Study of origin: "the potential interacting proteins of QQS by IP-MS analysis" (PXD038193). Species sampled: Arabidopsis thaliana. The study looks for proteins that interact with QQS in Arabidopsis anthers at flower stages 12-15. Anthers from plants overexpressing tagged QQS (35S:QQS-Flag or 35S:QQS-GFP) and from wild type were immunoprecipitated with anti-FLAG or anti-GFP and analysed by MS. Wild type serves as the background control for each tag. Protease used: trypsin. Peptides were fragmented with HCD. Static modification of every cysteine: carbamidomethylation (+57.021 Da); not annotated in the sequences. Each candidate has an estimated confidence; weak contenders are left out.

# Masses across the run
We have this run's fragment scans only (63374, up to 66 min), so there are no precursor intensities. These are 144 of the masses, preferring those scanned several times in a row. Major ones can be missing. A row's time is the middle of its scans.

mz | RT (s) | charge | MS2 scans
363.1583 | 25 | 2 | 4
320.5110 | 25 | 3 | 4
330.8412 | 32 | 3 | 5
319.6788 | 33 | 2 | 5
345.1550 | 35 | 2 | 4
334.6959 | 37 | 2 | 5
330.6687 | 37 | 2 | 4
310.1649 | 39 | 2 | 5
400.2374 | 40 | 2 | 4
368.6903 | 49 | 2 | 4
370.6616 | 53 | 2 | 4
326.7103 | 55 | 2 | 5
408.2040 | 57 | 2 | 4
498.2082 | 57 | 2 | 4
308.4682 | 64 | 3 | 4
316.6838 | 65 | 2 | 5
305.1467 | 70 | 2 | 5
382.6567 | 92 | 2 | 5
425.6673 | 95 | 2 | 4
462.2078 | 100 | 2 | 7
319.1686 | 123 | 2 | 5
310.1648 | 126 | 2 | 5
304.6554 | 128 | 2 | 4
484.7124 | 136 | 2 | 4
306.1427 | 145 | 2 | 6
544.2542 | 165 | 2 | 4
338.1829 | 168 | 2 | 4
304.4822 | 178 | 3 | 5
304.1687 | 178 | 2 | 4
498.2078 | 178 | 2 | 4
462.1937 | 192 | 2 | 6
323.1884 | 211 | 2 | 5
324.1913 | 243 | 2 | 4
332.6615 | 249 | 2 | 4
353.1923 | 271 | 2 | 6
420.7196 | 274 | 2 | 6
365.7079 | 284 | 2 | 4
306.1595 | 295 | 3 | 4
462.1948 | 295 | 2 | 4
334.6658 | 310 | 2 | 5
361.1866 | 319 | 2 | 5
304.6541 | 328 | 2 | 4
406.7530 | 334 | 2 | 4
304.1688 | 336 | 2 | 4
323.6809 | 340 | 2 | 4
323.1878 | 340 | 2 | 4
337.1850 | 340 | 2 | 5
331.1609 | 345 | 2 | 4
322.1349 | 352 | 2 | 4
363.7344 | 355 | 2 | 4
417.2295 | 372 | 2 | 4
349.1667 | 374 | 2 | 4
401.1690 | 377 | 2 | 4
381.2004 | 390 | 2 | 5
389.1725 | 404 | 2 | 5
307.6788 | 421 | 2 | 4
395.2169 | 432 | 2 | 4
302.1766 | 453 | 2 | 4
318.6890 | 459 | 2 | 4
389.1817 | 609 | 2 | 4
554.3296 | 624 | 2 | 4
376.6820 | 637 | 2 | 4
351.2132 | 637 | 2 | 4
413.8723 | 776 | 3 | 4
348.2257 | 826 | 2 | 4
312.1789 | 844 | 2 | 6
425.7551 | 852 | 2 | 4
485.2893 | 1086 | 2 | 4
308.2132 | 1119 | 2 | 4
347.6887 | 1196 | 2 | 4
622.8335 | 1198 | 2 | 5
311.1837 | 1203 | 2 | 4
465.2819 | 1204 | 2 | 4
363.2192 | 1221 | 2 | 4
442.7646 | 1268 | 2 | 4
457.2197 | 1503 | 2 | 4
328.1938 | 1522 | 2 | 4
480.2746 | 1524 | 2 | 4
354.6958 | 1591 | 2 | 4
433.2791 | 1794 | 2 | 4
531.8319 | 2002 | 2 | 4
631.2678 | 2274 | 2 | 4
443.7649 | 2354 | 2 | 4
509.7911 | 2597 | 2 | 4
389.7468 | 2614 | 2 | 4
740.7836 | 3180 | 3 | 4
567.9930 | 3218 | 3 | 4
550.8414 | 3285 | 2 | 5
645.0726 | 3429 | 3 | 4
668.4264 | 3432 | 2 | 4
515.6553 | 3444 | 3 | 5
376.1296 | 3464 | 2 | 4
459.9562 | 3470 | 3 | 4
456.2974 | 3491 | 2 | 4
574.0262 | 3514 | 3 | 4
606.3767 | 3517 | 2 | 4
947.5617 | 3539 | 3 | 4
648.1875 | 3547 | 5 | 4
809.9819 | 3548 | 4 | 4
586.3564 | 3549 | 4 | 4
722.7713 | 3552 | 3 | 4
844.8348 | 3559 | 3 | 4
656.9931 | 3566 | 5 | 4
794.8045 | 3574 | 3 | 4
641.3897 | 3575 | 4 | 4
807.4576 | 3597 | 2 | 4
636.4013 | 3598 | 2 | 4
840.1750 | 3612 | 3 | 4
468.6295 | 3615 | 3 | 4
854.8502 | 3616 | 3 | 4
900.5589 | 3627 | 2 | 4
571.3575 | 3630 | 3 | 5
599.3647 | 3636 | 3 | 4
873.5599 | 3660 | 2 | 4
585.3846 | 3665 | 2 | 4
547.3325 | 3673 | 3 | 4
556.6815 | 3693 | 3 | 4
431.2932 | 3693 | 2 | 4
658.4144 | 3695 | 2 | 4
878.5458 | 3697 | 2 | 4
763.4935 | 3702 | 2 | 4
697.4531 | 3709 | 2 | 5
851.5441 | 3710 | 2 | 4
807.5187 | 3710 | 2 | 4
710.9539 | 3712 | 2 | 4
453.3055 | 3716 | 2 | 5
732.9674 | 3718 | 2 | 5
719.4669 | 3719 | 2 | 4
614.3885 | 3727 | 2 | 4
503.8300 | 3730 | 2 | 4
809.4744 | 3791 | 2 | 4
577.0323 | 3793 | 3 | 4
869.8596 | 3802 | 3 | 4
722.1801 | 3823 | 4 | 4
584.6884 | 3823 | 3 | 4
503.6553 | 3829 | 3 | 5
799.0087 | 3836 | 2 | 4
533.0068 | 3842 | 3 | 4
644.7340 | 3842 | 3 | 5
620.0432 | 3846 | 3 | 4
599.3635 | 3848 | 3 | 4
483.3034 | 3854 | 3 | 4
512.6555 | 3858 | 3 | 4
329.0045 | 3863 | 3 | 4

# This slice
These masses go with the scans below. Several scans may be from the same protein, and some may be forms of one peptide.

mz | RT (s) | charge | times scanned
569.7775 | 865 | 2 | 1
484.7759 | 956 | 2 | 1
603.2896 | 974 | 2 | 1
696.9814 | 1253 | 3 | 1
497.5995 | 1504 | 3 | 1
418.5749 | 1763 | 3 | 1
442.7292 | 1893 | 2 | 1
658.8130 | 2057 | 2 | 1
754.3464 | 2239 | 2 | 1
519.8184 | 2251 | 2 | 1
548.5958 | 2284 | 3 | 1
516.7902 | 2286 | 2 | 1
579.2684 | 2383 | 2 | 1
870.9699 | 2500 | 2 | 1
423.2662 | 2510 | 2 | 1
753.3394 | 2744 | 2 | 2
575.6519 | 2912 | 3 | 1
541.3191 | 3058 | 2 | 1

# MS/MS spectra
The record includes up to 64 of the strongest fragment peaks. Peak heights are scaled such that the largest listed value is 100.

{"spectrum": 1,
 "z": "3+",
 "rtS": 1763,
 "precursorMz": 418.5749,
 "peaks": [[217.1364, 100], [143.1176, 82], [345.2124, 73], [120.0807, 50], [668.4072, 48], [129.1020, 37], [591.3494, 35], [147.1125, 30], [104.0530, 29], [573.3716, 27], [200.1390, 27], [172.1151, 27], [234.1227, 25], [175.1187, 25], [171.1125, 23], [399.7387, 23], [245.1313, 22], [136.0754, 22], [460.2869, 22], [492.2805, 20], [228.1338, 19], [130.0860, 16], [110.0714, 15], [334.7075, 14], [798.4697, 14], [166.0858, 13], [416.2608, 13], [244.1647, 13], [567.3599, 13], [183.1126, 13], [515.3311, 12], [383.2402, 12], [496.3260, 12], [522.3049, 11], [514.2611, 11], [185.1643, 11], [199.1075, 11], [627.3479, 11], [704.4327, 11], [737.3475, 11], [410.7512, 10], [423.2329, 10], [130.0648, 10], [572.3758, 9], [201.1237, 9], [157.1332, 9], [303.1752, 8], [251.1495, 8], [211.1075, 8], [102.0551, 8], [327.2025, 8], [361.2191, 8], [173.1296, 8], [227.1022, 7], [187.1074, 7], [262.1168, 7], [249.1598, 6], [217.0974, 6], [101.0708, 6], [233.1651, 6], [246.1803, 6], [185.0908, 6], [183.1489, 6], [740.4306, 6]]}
Likeliest peptide: INIDPESLKPK
ID confidence: 0.90
Protein: Ribosome biogenesis protein BOP1 homolog (BOP1, F4IH25)
Fragment ions:
immonium E 102.06
y(1)-H2O 129.10
y(1)-NH3 130.09
y(1) 147.11
a(2) 200.14
b(2)-NH3 211.11
b(2) 228.13
y(2) 244.16
y(7) 2+ 399.74
y(5) 572.38
y(7) 798.47

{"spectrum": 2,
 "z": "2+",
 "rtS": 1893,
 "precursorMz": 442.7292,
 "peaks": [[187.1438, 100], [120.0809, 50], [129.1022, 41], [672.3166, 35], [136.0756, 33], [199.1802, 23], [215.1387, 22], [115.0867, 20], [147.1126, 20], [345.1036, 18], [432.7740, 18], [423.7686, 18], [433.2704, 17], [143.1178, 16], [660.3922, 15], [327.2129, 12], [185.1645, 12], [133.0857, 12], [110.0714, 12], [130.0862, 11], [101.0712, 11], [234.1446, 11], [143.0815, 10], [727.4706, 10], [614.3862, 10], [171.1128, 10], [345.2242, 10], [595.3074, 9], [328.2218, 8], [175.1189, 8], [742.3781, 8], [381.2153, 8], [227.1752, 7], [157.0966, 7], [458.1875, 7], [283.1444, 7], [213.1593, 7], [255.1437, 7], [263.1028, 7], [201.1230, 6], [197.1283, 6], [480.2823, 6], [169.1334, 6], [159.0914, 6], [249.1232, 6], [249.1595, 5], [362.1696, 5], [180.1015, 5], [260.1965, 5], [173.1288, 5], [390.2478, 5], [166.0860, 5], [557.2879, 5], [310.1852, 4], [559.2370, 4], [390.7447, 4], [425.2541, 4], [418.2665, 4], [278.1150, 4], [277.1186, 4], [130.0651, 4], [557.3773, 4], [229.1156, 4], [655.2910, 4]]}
Likeliest peptide: AAFDVFSK
ID confidence: 0.99
Protein: Small ribosomal subunit protein mS80 (rPPR6) (At3g02650, P0C896)
Fragment ions:
a(2) 115.09
immonium F 120.08
y(1)-H2O 129.10
y(1)-NH3 130.09
b(2) 143.08
y(1) 147.11
y(2) 234.14
y(3) 381.22
y(4) 480.28
y(5) 595.31
y(6) 742.38

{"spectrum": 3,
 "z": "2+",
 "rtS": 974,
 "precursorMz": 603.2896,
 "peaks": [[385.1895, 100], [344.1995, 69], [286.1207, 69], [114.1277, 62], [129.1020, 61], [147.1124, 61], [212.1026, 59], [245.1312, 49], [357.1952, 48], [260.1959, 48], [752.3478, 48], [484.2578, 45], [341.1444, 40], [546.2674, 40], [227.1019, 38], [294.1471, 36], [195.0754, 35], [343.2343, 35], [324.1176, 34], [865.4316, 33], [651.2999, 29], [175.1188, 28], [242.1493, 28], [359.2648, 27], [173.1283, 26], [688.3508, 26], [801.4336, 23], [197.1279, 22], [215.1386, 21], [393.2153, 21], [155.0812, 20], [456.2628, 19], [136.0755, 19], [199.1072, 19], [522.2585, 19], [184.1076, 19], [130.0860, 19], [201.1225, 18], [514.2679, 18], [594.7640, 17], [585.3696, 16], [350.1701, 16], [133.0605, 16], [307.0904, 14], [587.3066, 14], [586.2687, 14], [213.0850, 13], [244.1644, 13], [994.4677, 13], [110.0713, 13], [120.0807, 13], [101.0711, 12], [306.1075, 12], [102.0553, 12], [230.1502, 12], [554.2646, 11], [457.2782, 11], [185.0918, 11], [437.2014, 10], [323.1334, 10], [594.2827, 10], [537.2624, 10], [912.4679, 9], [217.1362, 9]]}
Likeliest peptide: NPELTEEVM[Oxidation]K
ID confidence: 0.99
Protein: Long chain acyl-CoA synthetase 1 (LACS1, O22898)
Fragment ions:
immonium E 102.06
y(1)-H2O 129.10
y(1)-NH3 130.09
y(1) 147.11
a(2) 184.11
b(2)-NH3 195.08
b(2) 212.10
y(2)-CH4SO 230.15
y(2) 294.15
b(3)-H2O 323.13
b(3)-NH3 324.12
b(3) 341.14
y(3) 393.22
b(4)-NH3 437.20
y(9)-CH4SO 2+ 514.27
y(4) 522.26
b(5)-H2O 537.26
y(9) 2+ 546.27
y(5)-CH4SO 587.31
parent-H2O 2+ 594.28
y(5) 651.30
y(6)-CH4SO 688.35
y(6) 752.35
y(7)-CH4SO 801.43
y(7) 865.43
y(8) 994.47

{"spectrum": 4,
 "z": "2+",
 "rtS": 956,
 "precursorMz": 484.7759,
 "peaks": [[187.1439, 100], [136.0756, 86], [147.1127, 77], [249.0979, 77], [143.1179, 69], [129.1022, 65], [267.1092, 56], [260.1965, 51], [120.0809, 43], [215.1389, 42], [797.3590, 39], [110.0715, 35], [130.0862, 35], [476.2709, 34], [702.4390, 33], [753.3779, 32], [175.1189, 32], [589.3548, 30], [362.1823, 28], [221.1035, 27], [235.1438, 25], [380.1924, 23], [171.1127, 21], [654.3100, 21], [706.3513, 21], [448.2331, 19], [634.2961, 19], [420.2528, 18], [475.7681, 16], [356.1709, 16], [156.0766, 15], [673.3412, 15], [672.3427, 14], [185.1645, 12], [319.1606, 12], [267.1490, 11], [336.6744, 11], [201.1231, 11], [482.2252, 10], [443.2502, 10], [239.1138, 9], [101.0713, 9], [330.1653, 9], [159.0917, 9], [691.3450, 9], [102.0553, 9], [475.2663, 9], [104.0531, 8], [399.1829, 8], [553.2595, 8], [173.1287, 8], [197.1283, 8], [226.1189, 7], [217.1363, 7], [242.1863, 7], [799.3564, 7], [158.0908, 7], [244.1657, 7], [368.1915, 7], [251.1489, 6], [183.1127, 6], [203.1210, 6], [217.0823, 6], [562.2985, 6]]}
Likeliest peptide: EHIISELK
ID confidence: 0.99
Protein: Long chain acyl-CoA synthetase 1 (LACS1, O22898)
Fragment ions:
a(1) 102.06
immonium H 110.07
y(1)-H2O 129.10
y(1)-NH3 130.09
y(1) 147.11
a(2) 239.11
y(2)-H2O 242.19
b(2)-H2O 249.10
y(2) 260.20
b(2) 267.11
internal ISE 330.17
b(3)-H2O 362.18
b(3) 380.19
y(7) 2+ 420.25
internal IISE 443.25
b(4)-H2O 475.27
parent-H2O 2+ 475.77
y(4) 476.27
b(5)-H2O 562.30
y(5) 589.35
b(6)-H2O 691.35
y(6) 702.44

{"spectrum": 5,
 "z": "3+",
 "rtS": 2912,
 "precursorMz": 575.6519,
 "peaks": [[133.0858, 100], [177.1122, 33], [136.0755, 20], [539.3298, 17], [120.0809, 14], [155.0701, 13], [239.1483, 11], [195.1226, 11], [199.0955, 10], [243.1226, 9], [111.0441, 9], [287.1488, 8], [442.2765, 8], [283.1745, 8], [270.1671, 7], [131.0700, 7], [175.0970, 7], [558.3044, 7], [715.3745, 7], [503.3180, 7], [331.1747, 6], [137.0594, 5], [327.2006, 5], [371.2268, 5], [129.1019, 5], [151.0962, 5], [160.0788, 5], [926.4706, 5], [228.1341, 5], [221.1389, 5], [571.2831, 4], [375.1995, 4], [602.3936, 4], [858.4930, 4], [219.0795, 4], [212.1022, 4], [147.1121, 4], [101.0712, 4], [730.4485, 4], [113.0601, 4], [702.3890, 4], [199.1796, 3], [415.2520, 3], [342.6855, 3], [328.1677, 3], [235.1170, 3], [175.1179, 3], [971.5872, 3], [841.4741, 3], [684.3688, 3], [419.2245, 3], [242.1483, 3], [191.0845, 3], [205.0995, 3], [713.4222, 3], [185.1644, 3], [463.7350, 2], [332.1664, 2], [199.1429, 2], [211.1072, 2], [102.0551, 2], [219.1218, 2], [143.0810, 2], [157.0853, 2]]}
Likeliest peptide: SMLVAVVVPNPETVNR
ID confidence: 0.90
Protein: Long chain acyl-CoA synthetase 1 (LACS1, O22898)
Fragment ions:
immonium E 102.06
y(1) 175.12
a(2) 191.08
b(2) 219.08
b(3) 332.17
y(8) 2+ 463.74
y(6) 715.37
y(8) 926.47
Probably co-isolated: VQSAGQLALQQVGSVIK, 3+, precursor 576.00. Ions: y(1) 147.11, b(2) 228.13, y(5) 503.32, b(6) 571.28, b(7) 684.37, y(7) 730.45, y(9) 971.59

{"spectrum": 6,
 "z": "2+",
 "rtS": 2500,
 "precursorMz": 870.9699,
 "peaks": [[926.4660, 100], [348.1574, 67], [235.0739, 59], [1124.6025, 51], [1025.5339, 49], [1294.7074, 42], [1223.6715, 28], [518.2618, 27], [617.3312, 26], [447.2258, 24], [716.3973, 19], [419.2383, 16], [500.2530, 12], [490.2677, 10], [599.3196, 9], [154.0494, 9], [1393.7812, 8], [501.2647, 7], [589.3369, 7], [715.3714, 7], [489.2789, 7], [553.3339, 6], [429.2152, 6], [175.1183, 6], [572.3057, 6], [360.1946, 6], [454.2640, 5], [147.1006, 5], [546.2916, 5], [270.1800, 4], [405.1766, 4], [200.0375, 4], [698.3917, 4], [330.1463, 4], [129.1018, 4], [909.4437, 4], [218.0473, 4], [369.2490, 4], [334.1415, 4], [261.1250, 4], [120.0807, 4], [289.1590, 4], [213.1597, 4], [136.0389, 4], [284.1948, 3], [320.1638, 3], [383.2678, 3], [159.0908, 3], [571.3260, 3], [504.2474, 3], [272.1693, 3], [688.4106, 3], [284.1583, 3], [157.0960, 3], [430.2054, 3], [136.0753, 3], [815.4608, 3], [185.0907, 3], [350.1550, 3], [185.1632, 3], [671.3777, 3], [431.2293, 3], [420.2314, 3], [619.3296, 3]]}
Compared with scan 5, the neutral mass is about 15.99 Da heavier. Shared peaks include that scan's y(1), y(6) and y(8). Moved by the same mass: scan 5's b(2) to 235.07, b(3) to 348.16.
Likeliest peptide: SM[Oxidation]LVAVVVPNPETVNR
ID confidence: 0.99
Protein: Long chain acyl-CoA synthetase 1 (LACS1, O22898)
Fragment ions:
y(1) 175.12
internal LV-CO 185.16
internal LV 213.16
b(2) 235.07
internal M[Oxidation]L 261.13
internal VAV 270.18
b(3)-CH4SO 284.16
internal LVA 284.19
y(2) 289.16
a(3) 320.16
b(3)-H2O 330.15
b(3) 348.16
internal M[Oxidation]LV 360.19
internal VAVV 369.25
b(4)-H2O 429.22
internal M[Oxidation]LVA 431.23
b(4) 447.23
b(5)-CH4SO 454.26
y(4) 489.28
a(5) 490.27
b(5)-H2O 500.25
b(5) 518.26
b(6)-CH4SO 553.33
a(6) 589.34
b(6)-H2O 599.32
b(6) 617.33
b(7)-H2O 698.39
y(6) 715.37
b(7) 716.40
b(8) 815.46
y(8)-NH3 909.44
y(8) 926.47
y(9) 1025.53
y(10) 1124.60
y(11) 1223.67
y(12) 1294.71
y(13) 1393.78

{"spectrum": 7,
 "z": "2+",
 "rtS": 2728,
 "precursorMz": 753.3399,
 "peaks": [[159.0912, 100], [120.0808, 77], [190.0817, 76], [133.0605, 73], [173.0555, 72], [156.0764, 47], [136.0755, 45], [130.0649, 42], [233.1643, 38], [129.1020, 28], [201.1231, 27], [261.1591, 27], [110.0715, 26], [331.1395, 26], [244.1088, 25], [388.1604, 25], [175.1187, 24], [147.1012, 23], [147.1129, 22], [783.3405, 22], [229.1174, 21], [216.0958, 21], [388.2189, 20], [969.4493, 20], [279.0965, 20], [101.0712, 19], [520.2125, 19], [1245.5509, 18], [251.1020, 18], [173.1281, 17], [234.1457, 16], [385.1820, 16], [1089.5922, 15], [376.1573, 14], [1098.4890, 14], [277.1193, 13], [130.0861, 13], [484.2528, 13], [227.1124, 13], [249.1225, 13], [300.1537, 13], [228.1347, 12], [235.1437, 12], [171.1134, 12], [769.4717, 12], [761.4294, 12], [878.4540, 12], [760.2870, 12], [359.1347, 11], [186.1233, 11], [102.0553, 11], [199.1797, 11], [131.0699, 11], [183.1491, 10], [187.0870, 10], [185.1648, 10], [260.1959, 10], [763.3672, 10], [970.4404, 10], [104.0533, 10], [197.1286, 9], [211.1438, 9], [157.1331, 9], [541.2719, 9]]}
Likeliest peptide: DYMAFFNSAAPGSK
ID confidence: 0.90
Protein: DUF1216 domain-containing protein (At5g61720, A0A178UDU7)
Fragment ions:
immonium M 104.05
immonium F 120.08
y(1)-H2O 129.10
y(1)-NH3 130.09
immonium Y 136.08
y(1) 147.11
y(2) 234.15
a(2) 251.10
b(2) 279.10
y(4) 388.22
y(9) 878.45

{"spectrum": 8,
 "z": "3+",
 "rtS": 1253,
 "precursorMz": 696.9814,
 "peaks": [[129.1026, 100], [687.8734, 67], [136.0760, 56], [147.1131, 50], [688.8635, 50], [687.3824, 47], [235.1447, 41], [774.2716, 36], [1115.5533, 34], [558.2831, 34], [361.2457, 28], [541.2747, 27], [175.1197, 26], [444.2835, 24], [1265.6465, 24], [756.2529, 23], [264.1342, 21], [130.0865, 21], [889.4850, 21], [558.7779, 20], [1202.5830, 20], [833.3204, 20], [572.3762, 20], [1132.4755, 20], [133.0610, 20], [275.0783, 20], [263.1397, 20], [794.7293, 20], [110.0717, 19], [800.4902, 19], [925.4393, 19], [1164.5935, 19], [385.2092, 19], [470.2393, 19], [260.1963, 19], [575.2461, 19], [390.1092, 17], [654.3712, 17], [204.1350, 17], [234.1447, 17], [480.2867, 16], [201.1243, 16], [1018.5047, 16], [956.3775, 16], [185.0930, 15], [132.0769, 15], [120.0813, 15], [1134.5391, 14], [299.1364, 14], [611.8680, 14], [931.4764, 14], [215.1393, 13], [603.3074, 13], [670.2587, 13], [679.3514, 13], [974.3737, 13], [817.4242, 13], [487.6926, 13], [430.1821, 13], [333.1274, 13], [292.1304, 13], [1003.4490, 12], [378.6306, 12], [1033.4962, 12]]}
Likeliest peptide: CTHGGCTISPSNYIAHEGK
ID confidence: 0.99
Protein: LIM domain-containing protein WLIM1 (WLIM1, Q94JX5)
Fragment ions:
immonium H 110.07
y(1)-H2O 129.10
y(1)-NH3 130.09
immonium Y 136.08
y(1) 147.11
y(2) 204.14
internal PSN 299.14
b(7)-H2O 2+ 378.63
internal ISPS 385.21
y(4) 470.24
b(9) 2+ 487.69
y(5) 541.27
y(10) 2+ 558.28
b(7)-H2O 756.25
b(7) 774.27
y(7) 817.42
y(8) 931.48
b(9)-H2O 956.38
b(9) 974.37
y(9) 1018.50
y(10) 1115.55
y(11) 1202.58

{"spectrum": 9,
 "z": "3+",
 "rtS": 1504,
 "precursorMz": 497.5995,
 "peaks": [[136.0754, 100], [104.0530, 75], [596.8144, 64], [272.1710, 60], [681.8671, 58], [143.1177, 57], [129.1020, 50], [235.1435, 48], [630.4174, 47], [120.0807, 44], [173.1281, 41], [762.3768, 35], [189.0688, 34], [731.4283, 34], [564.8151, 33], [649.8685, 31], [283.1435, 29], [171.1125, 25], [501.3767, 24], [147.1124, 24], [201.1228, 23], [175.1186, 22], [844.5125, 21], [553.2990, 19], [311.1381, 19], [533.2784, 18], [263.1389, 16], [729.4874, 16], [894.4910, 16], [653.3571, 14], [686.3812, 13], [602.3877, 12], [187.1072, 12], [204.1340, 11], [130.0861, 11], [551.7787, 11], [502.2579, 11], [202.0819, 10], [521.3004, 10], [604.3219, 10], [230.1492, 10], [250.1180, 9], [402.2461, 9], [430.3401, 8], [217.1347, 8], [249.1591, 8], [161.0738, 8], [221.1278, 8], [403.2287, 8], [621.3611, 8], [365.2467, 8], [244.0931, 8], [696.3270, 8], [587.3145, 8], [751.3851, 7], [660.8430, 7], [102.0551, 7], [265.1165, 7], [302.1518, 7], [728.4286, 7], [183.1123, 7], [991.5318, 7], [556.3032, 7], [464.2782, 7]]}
Likeliest peptide: AVTVETKPFDVER
ID confidence: 0.90
Protein: Long chain acyl-CoA synthetase 1 (LACS1, O22898)
Fragment ions:
immonium E 102.06
immonium F 120.08
a(2) 143.12
b(2) 171.11
y(1) 175.12
y(3) 403.23
y(9)-H2O 2+ 551.78
y(11) 2+ 660.84
y(6) 762.38

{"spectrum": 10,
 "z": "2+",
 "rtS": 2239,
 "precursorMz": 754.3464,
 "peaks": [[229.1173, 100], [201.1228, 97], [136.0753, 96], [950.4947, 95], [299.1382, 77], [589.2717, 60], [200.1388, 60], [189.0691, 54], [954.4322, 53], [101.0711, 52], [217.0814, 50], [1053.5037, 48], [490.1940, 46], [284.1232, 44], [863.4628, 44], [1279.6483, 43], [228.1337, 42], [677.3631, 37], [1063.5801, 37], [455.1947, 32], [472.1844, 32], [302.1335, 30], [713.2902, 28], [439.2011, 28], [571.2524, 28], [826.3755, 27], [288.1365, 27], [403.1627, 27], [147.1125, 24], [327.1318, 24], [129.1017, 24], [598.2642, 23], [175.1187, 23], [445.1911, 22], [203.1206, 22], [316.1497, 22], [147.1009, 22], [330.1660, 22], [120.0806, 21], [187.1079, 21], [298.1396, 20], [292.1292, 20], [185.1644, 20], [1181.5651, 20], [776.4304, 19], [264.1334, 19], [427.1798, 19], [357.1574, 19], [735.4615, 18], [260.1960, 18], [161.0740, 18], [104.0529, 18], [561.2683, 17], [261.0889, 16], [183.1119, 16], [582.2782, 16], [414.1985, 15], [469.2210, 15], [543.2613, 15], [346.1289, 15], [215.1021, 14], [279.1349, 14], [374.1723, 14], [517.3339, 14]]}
Likeliest peptide: YYQVQIDEMYR
ID confidence: 0.99
Protein: Long chain acyl-CoA synthetase 1 (LACS1, O22898)
Fragment ions:
immonium Q 101.07
immonium M 104.05
immonium Y 136.08
y(1) 175.12
a(2) 299.14
b(2) 327.13
b(3) 455.19
y(3) 469.22
y(9)-H2O 2+ 582.28
y(4) 598.26
y(5) 713.29
y(6) 826.38
y(7) 954.43
y(8) 1053.50
y(9) 1181.57
Probably co-isolated: VESELSSVCSGILK, 2+, precursor 754.39. Ions: y(1) 147.11, b(2) 229.12, y(2) 260.20, b(3) 316.15, b(4) 445.19, y(5) 517.33, y(6) 677.36, y(7) 776.43, y(8) 863.46, y(9) 950.49, y(10) 1063.58, y(12) 1279.65

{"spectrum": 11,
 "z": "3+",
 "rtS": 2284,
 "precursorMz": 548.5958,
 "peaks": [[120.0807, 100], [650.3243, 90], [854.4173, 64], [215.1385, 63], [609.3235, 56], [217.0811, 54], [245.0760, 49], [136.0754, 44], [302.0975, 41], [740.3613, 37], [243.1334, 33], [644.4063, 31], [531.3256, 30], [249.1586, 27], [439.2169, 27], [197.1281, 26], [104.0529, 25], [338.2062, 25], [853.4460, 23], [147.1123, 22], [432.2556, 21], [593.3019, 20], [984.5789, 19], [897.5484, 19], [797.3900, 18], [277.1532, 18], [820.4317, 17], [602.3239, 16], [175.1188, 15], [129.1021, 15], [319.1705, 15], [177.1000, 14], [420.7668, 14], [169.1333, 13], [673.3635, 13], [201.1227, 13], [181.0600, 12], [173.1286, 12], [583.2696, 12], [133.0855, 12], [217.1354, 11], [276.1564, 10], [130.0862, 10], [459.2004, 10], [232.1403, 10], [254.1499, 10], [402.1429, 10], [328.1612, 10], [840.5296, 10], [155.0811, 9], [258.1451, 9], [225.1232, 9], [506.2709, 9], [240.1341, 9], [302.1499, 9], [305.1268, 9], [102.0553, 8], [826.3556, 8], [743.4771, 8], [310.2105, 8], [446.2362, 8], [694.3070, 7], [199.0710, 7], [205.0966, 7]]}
Likeliest peptide: VNNMVLFDQGTYDK
ID confidence: 0.90
Protein: Small ribosomal subunit protein eS25y (RPS25B, Q9SIK2)
Fragment ions:
immonium M 104.05
immonium F 120.08
y(1)-H2O 129.10
y(1)-NH3 130.09
immonium Y 136.08
y(1) 147.11
b(3) 328.16
b(4) 459.20
y(5) 583.27
y(6)-NH3 694.31
y(7) 826.36
Probably co-isolated: LSGPVLVLGSR, 2+, precursor 549.34. Ions: y(1) 175.12, b(2) 201.12, b(3) 258.15, y(3) 319.17, y(4) 432.26, y(5) 531.33, y(6) 644.41, y(7) 743.48, y(8) 840.53, y(9) 897.55, y(10) 984.58

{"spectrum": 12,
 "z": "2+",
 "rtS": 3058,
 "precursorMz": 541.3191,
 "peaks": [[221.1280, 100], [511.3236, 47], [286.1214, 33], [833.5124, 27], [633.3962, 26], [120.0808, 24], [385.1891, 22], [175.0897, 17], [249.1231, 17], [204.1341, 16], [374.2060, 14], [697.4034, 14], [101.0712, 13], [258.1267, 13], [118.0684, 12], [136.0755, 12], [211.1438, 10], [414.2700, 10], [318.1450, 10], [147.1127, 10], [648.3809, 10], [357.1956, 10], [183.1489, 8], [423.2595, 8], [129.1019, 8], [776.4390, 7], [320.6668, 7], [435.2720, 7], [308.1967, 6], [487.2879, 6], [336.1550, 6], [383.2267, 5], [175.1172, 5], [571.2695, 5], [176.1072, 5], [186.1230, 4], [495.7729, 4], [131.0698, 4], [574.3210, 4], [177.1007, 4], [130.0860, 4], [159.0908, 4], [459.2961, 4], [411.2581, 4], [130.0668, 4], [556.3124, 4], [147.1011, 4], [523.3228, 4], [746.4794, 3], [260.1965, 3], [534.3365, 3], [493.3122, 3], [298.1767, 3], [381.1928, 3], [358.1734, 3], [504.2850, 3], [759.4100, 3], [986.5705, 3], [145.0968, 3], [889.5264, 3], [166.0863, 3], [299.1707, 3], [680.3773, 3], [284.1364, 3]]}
Likeliest peptide: TFSLPLYLK
ID confidence: 0.99
Protein: DUF1216 domain-containing protein (At5g61720, A0A178UDU7)
Fragment ions:
immonium F 120.08
y(1)-H2O 129.10
y(1)-NH3 130.09
immonium Y 136.08
y(1) 147.11
a(2) 221.13
b(2) 249.12
y(2) 260.20
internal SLP 298.18
b(3)-H2O 318.15
b(3) 336.16
internal PLY 374.21
internal SLPL 411.26
y(3) 423.26
internal LPLY 487.29
y(5) 633.40
y(6) 746.48
y(7) 833.51

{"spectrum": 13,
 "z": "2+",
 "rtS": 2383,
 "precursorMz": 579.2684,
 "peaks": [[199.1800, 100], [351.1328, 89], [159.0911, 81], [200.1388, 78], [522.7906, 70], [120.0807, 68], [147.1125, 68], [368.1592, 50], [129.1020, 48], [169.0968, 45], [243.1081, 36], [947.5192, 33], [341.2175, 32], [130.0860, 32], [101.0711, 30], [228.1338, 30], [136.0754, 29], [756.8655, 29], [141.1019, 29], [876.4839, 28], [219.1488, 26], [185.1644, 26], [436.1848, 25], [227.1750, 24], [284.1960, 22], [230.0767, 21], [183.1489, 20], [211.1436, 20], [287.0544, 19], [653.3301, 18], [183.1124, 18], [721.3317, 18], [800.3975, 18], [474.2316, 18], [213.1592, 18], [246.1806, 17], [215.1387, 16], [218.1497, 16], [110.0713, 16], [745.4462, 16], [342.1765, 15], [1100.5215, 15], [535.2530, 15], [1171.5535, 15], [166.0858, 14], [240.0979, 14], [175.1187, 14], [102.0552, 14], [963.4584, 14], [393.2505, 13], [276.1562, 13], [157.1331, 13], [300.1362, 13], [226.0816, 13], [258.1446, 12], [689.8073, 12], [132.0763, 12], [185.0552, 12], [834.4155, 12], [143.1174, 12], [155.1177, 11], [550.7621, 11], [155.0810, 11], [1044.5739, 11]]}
Likeliest peptide: DNQFEMFVK
ID confidence: 0.90
Protein: DUF1216 domain-containing protein (At5g61720, A0A178UDU7)
Fragment ions:
immonium Q 101.07
immonium E 102.06
immonium F 120.08
y(1)-H2O 129.10
y(1)-NH3 130.09
y(1) 147.11
b(2) 230.08
y(2) 246.18
y(3) 393.25
y(5) 653.33
y(6) 800.40
Probably co-isolated: IPAMVDTLVAK, 2+, precursor 579.33. Ions: b(2) 211.14, y(2) 218.15, y(7) 745.45, y(8) 876.48, y(9) 947.52, y(10) 1044.57

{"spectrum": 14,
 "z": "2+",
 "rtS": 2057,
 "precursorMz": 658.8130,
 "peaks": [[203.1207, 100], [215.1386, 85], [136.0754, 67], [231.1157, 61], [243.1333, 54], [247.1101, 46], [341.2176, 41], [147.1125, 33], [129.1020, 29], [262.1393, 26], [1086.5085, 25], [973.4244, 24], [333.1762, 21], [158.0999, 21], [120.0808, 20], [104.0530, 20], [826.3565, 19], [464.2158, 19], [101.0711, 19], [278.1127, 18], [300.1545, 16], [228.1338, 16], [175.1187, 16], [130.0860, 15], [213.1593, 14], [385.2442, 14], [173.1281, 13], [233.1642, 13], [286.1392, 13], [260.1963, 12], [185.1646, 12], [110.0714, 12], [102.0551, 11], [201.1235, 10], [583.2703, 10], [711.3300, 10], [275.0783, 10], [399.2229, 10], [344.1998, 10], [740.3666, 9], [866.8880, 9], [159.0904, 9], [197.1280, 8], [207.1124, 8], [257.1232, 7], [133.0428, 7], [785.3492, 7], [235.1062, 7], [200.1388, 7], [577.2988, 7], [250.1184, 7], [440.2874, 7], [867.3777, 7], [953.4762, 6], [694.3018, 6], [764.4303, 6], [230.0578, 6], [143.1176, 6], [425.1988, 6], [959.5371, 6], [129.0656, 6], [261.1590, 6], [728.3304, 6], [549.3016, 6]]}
Relative to scan 11, the neutral mass is about 327.15 Da lighter. Recurring here: scan 11's y(1), y(5) and y(7).
Likeliest peptide: MVLFDQGTYDK
ID confidence: 0.99
Protein: Small ribosomal subunit protein eS25y (RPS25B, Q9SIK2)
Fragment ions:
immonium Q 101.07
immonium M 104.05
immonium F 120.08
y(1)-H2O 129.10
y(1)-NH3 130.09
immonium Y 136.08
y(1) 147.11
a(2) 203.12
b(2) 231.12
y(2) 262.14
b(3) 344.20
y(3) 425.20
y(5) 583.27
y(6)-NH3 694.30
y(6) 711.33
y(7) 826.36
y(8) 973.42
y(9) 1086.51

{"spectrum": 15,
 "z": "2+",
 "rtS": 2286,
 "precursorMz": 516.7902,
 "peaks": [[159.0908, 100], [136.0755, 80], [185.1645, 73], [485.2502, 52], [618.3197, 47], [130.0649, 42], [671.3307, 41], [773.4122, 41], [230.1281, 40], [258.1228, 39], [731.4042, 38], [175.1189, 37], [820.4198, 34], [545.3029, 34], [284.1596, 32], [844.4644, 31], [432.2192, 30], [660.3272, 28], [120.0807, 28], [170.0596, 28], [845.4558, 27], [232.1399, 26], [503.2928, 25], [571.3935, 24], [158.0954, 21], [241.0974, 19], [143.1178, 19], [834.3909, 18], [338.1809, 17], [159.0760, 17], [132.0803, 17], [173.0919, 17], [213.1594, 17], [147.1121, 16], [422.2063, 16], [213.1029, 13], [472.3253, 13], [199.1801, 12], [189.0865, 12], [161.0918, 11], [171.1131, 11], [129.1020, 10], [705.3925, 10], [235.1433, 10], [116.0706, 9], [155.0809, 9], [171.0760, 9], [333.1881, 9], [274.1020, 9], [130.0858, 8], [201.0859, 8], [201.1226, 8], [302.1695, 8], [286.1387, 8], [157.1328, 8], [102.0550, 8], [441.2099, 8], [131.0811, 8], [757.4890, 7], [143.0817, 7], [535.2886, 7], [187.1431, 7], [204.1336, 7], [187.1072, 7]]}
Likeliest peptide: LVDGLLSMGK
ID confidence: 0.90
Protein: DUF1216 domain-containing protein (At5g61720, A0A178UDU7)
Fragment ions:
y(1)-H2O 129.10
y(1)-NH3 130.09
y(1) 147.11
a(2) 185.16
y(2)-NH3 187.11
y(2) 204.13
b(2) 213.16
y(4) 422.21
y(5) 535.29
y(7) 705.39
y(8) 820.42
Probably co-isolated: WALDIAEGR, 2+, precursor 515.77. Ions: y(1) 175.12, y(2) 232.14, b(2) 258.12, y(4) 432.22, y(5) 545.30, y(6) 660.33, y(7) 773.41

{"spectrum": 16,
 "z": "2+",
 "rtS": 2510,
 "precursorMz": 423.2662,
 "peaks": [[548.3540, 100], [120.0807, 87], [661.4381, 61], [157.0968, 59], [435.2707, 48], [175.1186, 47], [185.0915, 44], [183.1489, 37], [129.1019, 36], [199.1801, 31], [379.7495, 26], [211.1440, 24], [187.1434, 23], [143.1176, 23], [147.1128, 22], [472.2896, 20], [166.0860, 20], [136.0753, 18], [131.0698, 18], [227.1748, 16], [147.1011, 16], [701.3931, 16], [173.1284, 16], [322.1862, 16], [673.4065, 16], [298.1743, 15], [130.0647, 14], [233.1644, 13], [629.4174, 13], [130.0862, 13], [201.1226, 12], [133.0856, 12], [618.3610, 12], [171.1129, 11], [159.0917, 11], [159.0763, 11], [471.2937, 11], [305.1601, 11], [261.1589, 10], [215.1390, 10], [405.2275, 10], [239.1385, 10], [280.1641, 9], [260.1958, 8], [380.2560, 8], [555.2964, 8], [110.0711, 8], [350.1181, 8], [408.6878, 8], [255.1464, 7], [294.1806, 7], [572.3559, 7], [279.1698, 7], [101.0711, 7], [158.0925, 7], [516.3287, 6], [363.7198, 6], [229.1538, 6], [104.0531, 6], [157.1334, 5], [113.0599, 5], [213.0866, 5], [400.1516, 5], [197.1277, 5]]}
Likeliest peptide: SPILLFR
ID confidence: 0.99
Protein: Subtilisin-like protease SBT4.15 (SBT4.15, Q9LZS6)
Fragment ions:
immonium F 120.08
a(2) 157.10
y(1)-NH3 158.09
y(1) 175.12
internal PI-CO 183.15
b(2) 185.09
internal IL-CO 199.18
internal PI 211.14
internal IL 227.17
internal LF-CO 233.16
internal LF 261.16
b(3)-H2O 280.16
b(3) 298.17
y(2)-NH3 305.16
y(2) 322.19
y(6) 2+ 379.75
y(3) 435.27
y(4) 548.35
y(5) 661.44

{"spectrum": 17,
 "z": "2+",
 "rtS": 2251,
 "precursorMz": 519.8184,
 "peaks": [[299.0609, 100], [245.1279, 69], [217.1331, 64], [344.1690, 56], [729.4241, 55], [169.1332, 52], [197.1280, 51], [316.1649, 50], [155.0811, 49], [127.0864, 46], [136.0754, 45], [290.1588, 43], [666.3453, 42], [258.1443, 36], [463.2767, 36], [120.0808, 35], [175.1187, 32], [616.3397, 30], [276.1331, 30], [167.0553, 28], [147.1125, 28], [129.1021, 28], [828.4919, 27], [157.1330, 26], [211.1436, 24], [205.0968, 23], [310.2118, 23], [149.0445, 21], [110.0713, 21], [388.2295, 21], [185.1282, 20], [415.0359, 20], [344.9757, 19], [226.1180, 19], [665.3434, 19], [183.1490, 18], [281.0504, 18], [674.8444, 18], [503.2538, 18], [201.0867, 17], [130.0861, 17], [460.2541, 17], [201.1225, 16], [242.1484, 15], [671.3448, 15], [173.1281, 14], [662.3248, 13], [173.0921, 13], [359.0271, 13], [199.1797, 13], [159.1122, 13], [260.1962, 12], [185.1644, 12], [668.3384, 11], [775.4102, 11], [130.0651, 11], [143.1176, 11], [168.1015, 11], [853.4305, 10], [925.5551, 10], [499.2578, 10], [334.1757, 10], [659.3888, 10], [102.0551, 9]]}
Likeliest peptide: IPVLLDGGVR
ID confidence: 0.99
Protein: Peroxisomal (S)-2-hydroxyacid oxidase GLO4 (GLO4, Q9LJH5) (or a close relative)
Fragment ions:
y(1) 175.12
a(2) 183.15
b(2) 211.14
b(3) 310.21
y(4) 388.23
y(9) 2+ 463.28
y(5) 503.25
y(6) 616.34
y(7) 729.42
y(8) 828.49

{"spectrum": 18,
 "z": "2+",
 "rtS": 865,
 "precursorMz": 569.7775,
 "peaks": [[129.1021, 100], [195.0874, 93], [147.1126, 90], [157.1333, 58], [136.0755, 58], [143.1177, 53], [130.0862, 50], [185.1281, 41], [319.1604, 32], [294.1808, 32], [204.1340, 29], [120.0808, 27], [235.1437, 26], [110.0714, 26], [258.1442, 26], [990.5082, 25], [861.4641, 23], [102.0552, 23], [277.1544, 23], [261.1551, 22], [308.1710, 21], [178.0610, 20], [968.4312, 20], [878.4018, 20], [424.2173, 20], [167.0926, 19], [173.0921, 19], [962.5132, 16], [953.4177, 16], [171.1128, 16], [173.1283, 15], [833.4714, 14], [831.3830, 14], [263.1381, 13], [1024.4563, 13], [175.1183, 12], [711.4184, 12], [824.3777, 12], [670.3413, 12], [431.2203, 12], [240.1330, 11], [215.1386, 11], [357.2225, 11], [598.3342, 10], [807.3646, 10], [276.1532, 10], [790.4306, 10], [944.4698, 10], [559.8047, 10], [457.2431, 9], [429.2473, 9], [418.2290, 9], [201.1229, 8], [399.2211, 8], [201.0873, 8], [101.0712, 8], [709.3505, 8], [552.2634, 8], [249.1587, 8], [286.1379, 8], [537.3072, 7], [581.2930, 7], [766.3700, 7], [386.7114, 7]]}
Likeliest peptide: LAEDGDIYNK as its M+1 isotope
ID confidence: 0.90
Fragment ions:
immonium E 102.06
y(1)-H2O 129.10
y(1)-NH3 130.09
immonium Y 136.08
y(1) 147.11
a(2) 157.13
b(2) 185.13
y(2) 261.16
internal GDI 286.14
y(3) 424.22
y(4) 537.31
y(6) 709.35
y(7) 824.38
y(8) 953.42
y(9) 1024.46

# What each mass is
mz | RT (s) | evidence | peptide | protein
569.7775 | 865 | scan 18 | LAEDGDIYNK as its M+1 isotope | -
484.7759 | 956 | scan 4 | EHIISELK | LACS1
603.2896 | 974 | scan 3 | NPELTEEVM[Oxidation]K | LACS1
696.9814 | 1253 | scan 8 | CTHGGCTISPSNYIAHEGK | WLIM1
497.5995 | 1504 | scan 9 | AVTVETKPFDVER | LACS1
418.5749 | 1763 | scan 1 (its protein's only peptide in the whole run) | INIDPESLKPK | BOP1 (rests on one peptide)
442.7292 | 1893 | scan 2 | AAFDVFSK | At3g02650
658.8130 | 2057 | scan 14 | MVLFDQGTYDK | RPS25B
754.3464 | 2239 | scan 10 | YYQVQIDEMYR | LACS1
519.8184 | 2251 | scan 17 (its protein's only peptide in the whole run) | IPVLLDGGVR | GLO4 (or a close relative) (rests on one peptide)
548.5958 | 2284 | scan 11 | VNNMVLFDQGTYDK | RPS25B
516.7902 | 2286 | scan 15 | LVDGLLSMGK | DUF1216 domain-containing protein (A0A178UDU7)
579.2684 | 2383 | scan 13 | DNQFEMFVK | DUF1216 domain-containing protein (A0A178UDU7)
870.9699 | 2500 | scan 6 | SM[Oxidation]LVAVVVPNPETVNR | LACS1
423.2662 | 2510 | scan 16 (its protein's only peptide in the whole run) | SPILLFR | SBT4.15 (rests on one peptide)
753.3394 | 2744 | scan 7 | DYMAFFNSAAPGSK | DUF1216 domain-containing protein (A0A178UDU7)
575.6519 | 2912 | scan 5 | SMLVAVVVPNPETVNR | LACS1
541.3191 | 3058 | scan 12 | TFSLPLYLK | DUF1216 domain-containing protein (A0A178UDU7)

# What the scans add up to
- Scans 3, 4, 5, 6, 9 and 10: 5 peptides of Long chain acyl-CoA synthetase 1 (LACS1, O22898). These scans cover residues 482-491, 554-569, 591-598, 614-626 and 643-653 of its 660 residues.
- Scans 7, 12, 13 and 15: 4 peptides of DUF1216 domain-containing protein (At5g61720, A0A178UDU7). These scans cover residues 25-33, 76-98 and 123-132 of its 390 residues.
- Scans 11 and 14: 2 peptides of Small ribosomal subunit protein eS25y (RPS25B, Q9SIK2). These scans cover residues 37-50 of its 108 residues.